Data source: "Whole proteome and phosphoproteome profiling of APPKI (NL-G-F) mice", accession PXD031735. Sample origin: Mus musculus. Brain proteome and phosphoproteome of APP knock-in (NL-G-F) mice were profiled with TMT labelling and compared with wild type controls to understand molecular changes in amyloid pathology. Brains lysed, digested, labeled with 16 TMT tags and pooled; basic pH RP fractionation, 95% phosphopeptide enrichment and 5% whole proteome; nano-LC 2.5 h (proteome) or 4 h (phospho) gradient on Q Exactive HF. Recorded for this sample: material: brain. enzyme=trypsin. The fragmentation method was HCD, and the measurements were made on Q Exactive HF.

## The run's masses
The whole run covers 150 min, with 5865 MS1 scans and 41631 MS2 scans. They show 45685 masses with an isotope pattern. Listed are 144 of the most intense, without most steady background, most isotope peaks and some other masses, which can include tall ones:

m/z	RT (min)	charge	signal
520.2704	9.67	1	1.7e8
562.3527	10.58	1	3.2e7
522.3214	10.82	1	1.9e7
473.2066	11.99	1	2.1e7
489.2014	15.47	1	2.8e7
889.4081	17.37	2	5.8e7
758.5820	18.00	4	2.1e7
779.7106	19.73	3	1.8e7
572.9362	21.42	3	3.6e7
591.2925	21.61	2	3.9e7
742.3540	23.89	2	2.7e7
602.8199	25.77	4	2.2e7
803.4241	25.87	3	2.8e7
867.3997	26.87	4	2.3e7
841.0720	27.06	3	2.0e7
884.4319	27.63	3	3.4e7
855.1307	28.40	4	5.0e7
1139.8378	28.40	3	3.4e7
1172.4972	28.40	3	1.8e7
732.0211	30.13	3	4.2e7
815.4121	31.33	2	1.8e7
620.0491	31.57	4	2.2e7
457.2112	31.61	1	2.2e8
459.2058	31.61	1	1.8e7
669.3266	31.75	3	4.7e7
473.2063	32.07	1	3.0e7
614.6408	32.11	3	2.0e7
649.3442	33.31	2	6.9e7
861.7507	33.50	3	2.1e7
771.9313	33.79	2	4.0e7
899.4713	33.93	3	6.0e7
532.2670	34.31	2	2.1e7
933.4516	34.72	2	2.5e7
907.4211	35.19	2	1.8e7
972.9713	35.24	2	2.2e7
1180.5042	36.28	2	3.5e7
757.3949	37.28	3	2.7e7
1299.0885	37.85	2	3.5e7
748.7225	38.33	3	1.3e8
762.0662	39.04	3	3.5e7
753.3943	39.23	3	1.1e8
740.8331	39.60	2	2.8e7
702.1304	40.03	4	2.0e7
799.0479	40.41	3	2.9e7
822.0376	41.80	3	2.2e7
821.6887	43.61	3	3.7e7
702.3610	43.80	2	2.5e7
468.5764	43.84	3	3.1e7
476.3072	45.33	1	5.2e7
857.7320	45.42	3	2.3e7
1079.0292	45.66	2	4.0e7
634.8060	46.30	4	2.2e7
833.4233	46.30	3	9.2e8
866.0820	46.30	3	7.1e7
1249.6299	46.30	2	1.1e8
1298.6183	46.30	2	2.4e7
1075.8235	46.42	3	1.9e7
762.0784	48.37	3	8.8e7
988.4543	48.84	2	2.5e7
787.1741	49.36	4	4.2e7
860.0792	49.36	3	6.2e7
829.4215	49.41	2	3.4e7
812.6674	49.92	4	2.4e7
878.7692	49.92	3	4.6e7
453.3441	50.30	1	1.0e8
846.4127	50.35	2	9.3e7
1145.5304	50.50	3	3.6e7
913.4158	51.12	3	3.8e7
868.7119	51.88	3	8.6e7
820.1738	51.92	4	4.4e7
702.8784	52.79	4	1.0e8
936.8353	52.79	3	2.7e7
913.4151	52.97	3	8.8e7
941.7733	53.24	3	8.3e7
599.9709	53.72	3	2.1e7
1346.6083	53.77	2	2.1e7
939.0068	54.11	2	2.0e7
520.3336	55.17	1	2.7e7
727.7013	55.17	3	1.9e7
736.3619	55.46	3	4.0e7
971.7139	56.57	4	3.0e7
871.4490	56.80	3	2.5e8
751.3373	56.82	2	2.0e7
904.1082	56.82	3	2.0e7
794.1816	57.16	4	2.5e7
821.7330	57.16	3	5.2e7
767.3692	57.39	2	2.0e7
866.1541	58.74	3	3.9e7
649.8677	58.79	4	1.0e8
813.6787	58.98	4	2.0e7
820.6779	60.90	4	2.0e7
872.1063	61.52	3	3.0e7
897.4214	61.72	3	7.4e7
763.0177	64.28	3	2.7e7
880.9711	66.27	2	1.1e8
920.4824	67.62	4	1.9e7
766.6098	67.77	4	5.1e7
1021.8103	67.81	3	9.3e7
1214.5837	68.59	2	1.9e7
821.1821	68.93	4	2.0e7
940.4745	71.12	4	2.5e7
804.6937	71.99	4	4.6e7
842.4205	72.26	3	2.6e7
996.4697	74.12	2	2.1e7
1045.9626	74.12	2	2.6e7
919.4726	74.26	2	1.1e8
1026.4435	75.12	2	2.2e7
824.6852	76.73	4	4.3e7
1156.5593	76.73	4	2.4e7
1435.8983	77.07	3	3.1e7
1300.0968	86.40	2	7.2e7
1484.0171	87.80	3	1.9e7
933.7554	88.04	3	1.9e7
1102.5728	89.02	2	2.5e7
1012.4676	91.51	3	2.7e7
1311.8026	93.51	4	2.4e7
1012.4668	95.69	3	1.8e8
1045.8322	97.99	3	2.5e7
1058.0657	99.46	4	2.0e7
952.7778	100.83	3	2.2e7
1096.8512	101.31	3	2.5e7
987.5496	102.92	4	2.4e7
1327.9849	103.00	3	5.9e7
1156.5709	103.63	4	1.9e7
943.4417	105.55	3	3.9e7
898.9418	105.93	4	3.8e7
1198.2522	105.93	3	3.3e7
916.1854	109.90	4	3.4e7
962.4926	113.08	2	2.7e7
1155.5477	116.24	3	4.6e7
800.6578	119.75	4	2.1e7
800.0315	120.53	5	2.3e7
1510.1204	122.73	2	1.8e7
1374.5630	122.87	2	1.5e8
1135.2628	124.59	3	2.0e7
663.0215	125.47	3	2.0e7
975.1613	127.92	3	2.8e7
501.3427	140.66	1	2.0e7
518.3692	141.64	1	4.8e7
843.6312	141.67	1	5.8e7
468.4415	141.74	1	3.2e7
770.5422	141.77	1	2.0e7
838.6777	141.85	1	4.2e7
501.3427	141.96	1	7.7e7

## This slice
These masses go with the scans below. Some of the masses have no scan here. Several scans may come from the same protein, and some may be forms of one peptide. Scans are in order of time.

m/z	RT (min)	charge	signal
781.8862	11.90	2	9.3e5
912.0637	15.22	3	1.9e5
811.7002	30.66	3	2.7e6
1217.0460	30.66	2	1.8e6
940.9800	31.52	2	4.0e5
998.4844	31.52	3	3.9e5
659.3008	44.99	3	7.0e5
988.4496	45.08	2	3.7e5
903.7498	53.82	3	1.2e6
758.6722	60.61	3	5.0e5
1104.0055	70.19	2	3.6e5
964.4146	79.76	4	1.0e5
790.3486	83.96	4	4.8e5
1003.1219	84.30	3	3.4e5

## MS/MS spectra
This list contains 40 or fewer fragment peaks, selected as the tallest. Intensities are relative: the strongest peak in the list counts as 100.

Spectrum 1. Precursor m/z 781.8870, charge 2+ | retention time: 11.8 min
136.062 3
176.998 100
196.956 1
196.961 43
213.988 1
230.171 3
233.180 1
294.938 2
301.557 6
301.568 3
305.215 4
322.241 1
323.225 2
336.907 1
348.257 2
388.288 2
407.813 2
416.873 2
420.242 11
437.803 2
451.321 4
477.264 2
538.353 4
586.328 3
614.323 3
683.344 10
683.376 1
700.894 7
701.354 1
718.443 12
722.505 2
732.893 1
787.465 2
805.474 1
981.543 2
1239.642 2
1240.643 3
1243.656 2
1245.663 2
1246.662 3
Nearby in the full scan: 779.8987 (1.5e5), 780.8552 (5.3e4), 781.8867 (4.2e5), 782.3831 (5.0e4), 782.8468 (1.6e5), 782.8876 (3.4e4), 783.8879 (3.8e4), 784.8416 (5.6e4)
Proposed peptide: (tmtpro)-DGHS(ph)PM(ox)SK(tmtpro)
Match probability: 0.90
Labelled peaks: 305.215 is intact tag, 420.242 is b1, 451.321 is y1, 477.264 is b2, 538.353 is y2, 586.328 is a3, 614.323 is b3, 683.344 is b4-H3PO4, 718.443 is y4-CH4SO, 732.893 is prec-H3PO4^2

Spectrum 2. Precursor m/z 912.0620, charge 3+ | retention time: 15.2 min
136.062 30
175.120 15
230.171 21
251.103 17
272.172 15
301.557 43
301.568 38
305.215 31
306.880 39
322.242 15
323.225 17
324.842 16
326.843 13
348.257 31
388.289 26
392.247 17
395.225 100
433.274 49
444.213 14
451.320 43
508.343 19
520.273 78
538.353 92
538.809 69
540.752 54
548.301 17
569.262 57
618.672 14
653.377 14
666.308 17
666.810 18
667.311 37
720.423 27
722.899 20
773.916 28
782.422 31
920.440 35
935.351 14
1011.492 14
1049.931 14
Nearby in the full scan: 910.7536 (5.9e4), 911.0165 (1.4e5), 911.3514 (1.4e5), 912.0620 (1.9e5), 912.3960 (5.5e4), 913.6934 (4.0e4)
Proposed peptide: (tmtpro)-QNGSNDSDRYS(ph)DNDEDSK(tmtpro)
Match probability: 0.35
Runners-up: (tmtpro)-QNGSNDS(ph)DRYSDNDEDSK(tmtpro) - 0.30; (tmtpro)-QNGSNDSDRY(ph)SDNDEDSK(tmtpro) - 0.20
The peaks do not settle the modification site.
Labelled peaks, taking the likeliest candidate: 305.215 is intact tag, 433.274 is b1, 451.320 is y1, 538.353 is y2, 653.377 is y3, 782.422 is y4, 920.440 is b6, 1011.492 is y6, 1049.931 is b16-H3PO4^2

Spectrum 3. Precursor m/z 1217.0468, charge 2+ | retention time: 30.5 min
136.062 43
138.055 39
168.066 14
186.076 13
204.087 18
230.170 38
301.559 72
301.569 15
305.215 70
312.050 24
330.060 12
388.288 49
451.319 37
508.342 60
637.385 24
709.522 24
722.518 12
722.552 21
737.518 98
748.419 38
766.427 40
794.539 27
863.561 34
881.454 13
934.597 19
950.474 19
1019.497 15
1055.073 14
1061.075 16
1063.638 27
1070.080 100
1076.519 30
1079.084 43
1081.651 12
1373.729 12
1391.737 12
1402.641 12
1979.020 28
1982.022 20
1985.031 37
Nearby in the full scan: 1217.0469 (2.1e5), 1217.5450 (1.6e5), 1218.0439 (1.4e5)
Proposed peptide: (tmtpro)-K(tmtpro)GS(ph)AEGS(ph)S(ph)DEEGK(tmtpro)
Match probability: 0.95
Labelled peaks: 305.215 is intact tag, 451.319 is y1, 508.342 is y2, 637.385 is y3, 709.522 is a1, 737.518 is b1, 748.419 is y4-H2O, 766.427 is y4, 794.539 is b2, 863.561 is b3-H3PO4, 881.454 is y5, 934.597 is b4-H3PO4, 950.474 is y6-H3PO4, 1063.638 is b5-H3PO4

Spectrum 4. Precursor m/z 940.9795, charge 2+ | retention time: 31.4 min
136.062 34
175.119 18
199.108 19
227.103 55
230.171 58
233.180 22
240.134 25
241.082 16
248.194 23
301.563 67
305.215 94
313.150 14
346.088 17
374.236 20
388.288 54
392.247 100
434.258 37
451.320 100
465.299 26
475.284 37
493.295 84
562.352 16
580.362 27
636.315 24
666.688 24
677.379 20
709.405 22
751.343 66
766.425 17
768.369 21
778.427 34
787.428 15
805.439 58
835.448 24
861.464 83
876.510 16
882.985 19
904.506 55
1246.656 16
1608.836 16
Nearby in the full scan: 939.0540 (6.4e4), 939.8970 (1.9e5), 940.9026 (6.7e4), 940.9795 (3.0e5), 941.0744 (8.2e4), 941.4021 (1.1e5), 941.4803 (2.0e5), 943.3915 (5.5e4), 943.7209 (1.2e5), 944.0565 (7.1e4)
Proposed peptide: (tmtpro)-STPSQVTS(ph)EEK(tmtpro)
Match probability: 0.95
Labelled peaks: 305.215 is intact tag, 313.150 is int PSQ, 392.247 is b1, 451.320 is y1, 465.299 is a2, 475.284 is b2-H2O, 493.295 is b2, 562.352 is a3, 580.362 is y2, 677.379 is b4, 709.405 is y3, 778.427 is y4-H3PO4, 787.428 is b5-H2O, 805.439 is b5, 876.510 is a6, 904.506 is b6

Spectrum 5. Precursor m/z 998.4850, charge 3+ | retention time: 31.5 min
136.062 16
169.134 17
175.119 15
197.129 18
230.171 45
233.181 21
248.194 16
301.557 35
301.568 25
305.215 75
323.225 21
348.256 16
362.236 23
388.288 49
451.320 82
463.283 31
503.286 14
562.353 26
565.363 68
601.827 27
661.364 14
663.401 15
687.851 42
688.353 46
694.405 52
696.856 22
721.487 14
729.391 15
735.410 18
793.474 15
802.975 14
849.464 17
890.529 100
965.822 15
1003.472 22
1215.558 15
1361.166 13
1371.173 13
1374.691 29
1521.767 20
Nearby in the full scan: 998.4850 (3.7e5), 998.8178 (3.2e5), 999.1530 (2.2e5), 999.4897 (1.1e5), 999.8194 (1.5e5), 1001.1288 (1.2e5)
Proposed peptide: (tmtpro)-GTVTGERQS(ph)GDGQESTEPVENK(tmtpro)
Match probability: 0.95
Labelled peaks: 169.134 is int PV-CO, 197.129 is int PV, 305.215 is intact tag, 362.236 is b1, 451.320 is y1, 463.283 is b2, 503.286 is b7^2, 562.353 is b3, 565.363 is y2, 601.827 is b9-H3PO4^2, 663.401 is b4, 687.851 is b11-H3PO4^2, 688.353 is b11-H3PO4^2 13C, 694.405 is y3, 793.474 is y4, 849.464 is b6, 890.529 is y5, 965.822 is prec-H3PO4^3, 1003.472 is b17-H3PO4^2, 1374.691 is b11-H3PO4, 1521.767 is y11

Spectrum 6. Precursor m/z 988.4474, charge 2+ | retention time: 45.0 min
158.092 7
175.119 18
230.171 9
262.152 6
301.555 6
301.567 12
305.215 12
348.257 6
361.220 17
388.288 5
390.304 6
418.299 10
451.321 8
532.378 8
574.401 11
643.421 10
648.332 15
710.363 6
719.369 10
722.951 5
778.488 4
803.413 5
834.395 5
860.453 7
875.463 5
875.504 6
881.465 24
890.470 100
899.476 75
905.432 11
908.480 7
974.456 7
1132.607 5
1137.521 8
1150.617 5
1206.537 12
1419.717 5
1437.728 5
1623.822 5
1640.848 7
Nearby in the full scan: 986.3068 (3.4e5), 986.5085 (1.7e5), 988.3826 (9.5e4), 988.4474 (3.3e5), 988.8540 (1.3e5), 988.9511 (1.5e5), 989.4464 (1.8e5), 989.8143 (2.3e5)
Proposed peptide: (tmtpro)-LRS(ph)YS(ph)AGEASEVSR
Match probability: 0.95
Labelled peaks: 158.092 is y1-NH3, 175.119 is y1, 262.152 is y2, 305.215 is intact tag, 361.220 is y3, 390.304 is a1, 418.299 is b1, 574.401 is b2, 643.421 is b3-H3PO4, 648.332 is y6, 834.395 is y8, 905.432 is y9, 974.456 is y10-H3PO4, 1137.521 is y11-H3PO4

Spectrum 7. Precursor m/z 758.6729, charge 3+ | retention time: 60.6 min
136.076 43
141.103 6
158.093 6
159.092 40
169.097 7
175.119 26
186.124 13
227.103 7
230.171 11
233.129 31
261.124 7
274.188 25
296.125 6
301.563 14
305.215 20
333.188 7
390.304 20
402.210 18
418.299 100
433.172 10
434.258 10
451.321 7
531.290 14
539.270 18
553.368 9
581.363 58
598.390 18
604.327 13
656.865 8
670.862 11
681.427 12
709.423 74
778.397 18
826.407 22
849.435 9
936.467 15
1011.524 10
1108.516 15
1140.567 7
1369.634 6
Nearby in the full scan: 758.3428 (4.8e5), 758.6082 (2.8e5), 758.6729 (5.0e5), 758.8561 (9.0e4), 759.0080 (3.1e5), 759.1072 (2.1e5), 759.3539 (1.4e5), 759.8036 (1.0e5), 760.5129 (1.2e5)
Proposed peptide: (tmtpro)-LYQPYGDS(ph)AGSLHS(ph)ASR isolated at M+1
Match probability: 0.35
Runners-up: (tmtpro)-LYQPYGDSAGS(ph)LHS(ph)ASR isolated at M+1 - 0.35; (tmtpro)-LYQPY(ph)GDSAGSLHS(ph)ASR isolated at M+1 - 0.15
The peaks do not settle the modification site.
Labelled peaks, taking the likeliest candidate: 136.076 is immonium Y, 158.093 is y1-NH3, 175.119 is y1, 233.129 is int PY-CO, 261.124 is int PY, 305.215 is intact tag, 333.188 is y3, 390.304 is a1, 402.210 is y4-H3PO4, 418.299 is b1, 433.172 is int PYGD, 539.270 is y5-H3PO4, 553.368 is a2, 581.363 is b2, 681.427 is a3, 709.423 is b3

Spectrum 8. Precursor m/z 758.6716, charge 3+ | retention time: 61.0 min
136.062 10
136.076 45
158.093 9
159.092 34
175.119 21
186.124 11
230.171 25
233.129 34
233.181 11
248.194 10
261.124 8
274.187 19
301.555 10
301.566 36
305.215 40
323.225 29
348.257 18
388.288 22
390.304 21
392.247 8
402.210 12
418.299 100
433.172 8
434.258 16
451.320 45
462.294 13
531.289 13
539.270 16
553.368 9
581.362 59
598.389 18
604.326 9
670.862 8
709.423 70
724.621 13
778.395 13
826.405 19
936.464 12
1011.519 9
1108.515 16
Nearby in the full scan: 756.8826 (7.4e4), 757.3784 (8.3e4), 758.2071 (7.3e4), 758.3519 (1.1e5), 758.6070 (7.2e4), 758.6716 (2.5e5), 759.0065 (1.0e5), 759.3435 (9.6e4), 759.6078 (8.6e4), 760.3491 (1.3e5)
Proposed peptide: (tmtpro)-LYQPYGDS(ph)AGSLHS(ph)ASR isolated at M+1
Match probability: 0.20
Runners-up: (tmtpro)-LYQPYGDSAGS(ph)LHS(ph)ASR isolated at M+1 - 0.20; (tmtpro)-LYQPY(ph)GDSAGSLHS(ph)ASR isolated at M+1 - 0.05
The peaks do not settle the modification site.
Labelled peaks, taking the likeliest candidate: 136.076 is immonium Y, 158.093 is y1-NH3, 175.119 is y1, 233.129 is int PY-CO, 261.124 is int PY, 305.215 is intact tag, 390.304 is a1, 402.210 is y4-H3PO4, 418.299 is b1, 433.172 is int PYGD, 539.270 is y5-H3PO4, 553.368 is a2, 581.362 is b2, 709.423 is b3

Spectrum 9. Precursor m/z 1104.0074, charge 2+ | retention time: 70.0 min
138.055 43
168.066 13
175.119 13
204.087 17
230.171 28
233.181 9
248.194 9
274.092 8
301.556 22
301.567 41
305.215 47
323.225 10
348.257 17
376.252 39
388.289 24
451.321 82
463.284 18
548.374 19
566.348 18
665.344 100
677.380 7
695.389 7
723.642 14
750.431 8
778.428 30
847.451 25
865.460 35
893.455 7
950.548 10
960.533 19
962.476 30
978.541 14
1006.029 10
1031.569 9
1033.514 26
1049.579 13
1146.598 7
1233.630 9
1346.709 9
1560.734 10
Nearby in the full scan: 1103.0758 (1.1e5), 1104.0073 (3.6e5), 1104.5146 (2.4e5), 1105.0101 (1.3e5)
Proposed peptide: (tmtpro)-ASSDLSIAS(ph)S(ph)EEDK(tmtpro)
Match probability: 0.99
Labelled peaks: 305.215 is intact tag, 348.257 is a1, 376.252 is b1, 451.321 is y1, 463.284 is b2, 566.348 is y2, 665.344 is b4, 677.380 is y3-H2O, 695.389 is y3, 750.431 is a5, 778.428 is b5, 847.451 is b6-H2O, 865.460 is b6, 893.455 is y5-H3PO4, 950.548 is a7, 960.533 is b7-H2O, 978.541 is b7, 1031.569 is b8-H2O, 1049.579 is b8

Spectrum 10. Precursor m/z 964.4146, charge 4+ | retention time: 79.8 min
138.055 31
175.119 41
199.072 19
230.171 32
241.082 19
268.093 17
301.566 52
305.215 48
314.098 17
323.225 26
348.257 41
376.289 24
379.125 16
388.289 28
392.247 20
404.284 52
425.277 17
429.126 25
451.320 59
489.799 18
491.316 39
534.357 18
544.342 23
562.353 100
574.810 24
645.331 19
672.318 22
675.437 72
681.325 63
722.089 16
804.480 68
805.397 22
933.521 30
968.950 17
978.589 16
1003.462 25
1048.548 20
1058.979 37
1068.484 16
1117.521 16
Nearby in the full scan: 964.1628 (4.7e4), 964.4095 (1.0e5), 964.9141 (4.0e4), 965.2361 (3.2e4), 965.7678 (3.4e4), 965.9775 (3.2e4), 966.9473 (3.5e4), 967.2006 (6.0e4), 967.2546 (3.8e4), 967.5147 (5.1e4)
Proposed peptide: (tmtpro)-VSALEEDM(ox)DDVES(ph)S(ph)EEEEEEDEK(tmtpro)LER
Match probability: 0.90
Labelled peaks: 175.119 is y1, 305.215 is intact tag, 376.289 is a1, 404.284 is b1, 425.277 is y4^2, 489.799 is y5^2, 491.316 is b2, 534.357 is a3, 544.342 is b3-H2O, 562.353 is b3, 675.437 is b4, 804.480 is b5, 805.397 is y10^2, 933.521 is b6, 968.950 is y13-H3PO4^2, 978.589 is y5, 1048.548 is b7

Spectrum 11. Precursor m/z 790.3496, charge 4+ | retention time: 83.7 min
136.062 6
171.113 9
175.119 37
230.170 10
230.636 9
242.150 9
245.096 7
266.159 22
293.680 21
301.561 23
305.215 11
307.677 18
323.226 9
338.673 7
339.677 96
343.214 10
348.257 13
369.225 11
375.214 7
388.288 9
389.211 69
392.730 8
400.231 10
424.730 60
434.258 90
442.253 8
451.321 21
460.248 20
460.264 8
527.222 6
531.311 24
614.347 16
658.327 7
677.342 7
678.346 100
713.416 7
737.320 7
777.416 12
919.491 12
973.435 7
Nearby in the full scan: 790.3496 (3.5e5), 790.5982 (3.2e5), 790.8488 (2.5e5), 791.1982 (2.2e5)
Proposed peptide: (tmtpro)-EPM(ox)VAAVAALTDARDS(ph)DS(ph)SDTDERR
Match probability: 0.15
Runners-up: (tmtpro)-EPM(ox)VAAVAALT(ph)DARDSDS(ph)SDTDERR - 0.10; (tmtpro)-EPM(ox)VAAVAALT(ph)DARDS(ph)DSSDTDERR - 0.10; (tmtpro)-EPM(ox)VAAVAALTDARDS(ph)DSSDT(ph)DERR - 0.10
The peaks do not settle the modification site.
Labelled peaks, taking the likeliest candidate: 175.119 is y1, 230.636 is y3^2, 242.150 is int VAA, 305.215 is intact tag, 338.673 is y5^2, 434.258 is b1, 442.253 is y3-H2O, 460.264 is y3, 531.311 is b2, 614.347 is b3-CH4SO, 658.327 is y5-H2O, 678.346 is b3, 713.416 is b4-CH4SO, 777.416 is b4, 919.491 is b6

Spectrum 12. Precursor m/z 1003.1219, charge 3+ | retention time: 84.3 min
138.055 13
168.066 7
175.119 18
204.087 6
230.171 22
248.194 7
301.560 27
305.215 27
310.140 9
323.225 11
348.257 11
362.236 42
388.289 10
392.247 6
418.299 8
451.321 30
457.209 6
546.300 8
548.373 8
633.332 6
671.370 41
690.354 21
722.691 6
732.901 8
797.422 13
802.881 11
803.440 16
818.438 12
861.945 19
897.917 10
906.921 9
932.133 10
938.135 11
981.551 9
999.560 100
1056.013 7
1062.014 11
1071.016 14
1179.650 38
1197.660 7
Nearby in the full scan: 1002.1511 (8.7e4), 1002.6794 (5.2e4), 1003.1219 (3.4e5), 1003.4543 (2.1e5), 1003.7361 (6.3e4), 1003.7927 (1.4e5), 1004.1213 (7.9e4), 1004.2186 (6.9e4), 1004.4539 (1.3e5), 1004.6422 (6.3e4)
Proposed peptide: (tmtpro)-GPPDFS(ph)SDEEREPT(ph)PVLGSGASVGR
Match probability: 0.65
Runners-up: (tmtpro)-GPPDFSS(ph)DEEREPT(ph)PVLGSGASVGR - 0.35
The peaks do not settle the modification site.
Labelled peaks, taking the likeliest candidate: 175.119 is y1, 305.215 is intact tag, 310.140 is int PPD, 362.236 is b1, 457.209 is int PPDF, 546.300 is y6, 633.332 is y7, 671.370 is b4, 690.354 is y8, 732.901 is y15-H3PO4^2, 797.422 is y16-H3PO4^2, 803.440 is y9, 818.438 is b5, 861.945 is y17-H3PO4^2, 981.551 is y11-H2O, 999.560 is y11, 1179.650 is y13-H3PO4

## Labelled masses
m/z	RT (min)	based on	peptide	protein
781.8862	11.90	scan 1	(tmtpro)-DGHS(ph)PM(ox)SK(tmtpro)	Map1a
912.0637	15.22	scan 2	(tmtpro)-QNGSNDSDRYS(ph)DNDEDSK(tmtpro) (site uncertain)	Tmpo
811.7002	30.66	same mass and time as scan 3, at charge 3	(tmtpro)-K(tmtpro)GS(ph)AEGS(ph)S(ph)DEEGK(tmtpro)	Hdgf
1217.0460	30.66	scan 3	(tmtpro)-K(tmtpro)GS(ph)AEGS(ph)S(ph)DEEGK(tmtpro)	Hdgf
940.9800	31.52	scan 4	(tmtpro)-STPSQVTS(ph)EEK(tmtpro)	Map1a
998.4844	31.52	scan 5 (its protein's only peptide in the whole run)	(tmtpro)-GTVTGERQS(ph)GDGQESTEPVENK(tmtpro)	Casc3 (rests on one peptide)
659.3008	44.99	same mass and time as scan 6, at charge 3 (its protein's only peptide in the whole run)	(tmtpro)-LRS(ph)YS(ph)AGEASEVSR	Hecw1 (rests on one peptide)
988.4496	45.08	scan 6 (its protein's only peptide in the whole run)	(tmtpro)-LRS(ph)YS(ph)AGEASEVSR	Hecw1 (rests on one peptide)
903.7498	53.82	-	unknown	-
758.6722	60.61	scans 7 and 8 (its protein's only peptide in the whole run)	(tmtpro)-LYQPYGDS(ph)AGSLHS(ph)ASR isolated at M+1 (site uncertain)	Celsr2 (rests on one peptide)
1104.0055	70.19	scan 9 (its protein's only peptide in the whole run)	(tmtpro)-ASSDLSIAS(ph)S(ph)EEDK(tmtpro)	Slk (rests on one peptide)
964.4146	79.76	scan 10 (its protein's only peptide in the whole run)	(tmtpro)-VSALEEDM(ox)DDVES(ph)S(ph)EEEEEEDEK(tmtpro)LER	Prpf38a (rests on one peptide)
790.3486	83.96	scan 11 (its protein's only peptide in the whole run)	(tmtpro)-EPM(ox)VAAVAALTDARDS(ph)DS(ph)SDTDERR (only a guess)	Usp20, if the peptide is right (rests on one peptide)
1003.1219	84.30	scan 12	(tmtpro)-GPPDFS(ph)SDEEREPT(ph)PVLGSGASVGR (site uncertain)	Tmpo

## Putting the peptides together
- Scans 1 and 4: 2 peptides of Microtubule-associated protein 1A (Map1a, Q9QYR6). These scans cover residues 2623-2641 of its 2776 residues.
- Scans 2 and 12: 2 peptides of Lamina-associated polypeptide 2, isoforms beta/delta/epsilon/gamma (Tmpo, Q61029). These scans cover residues 61-85 and 173-190 of its 452 residues.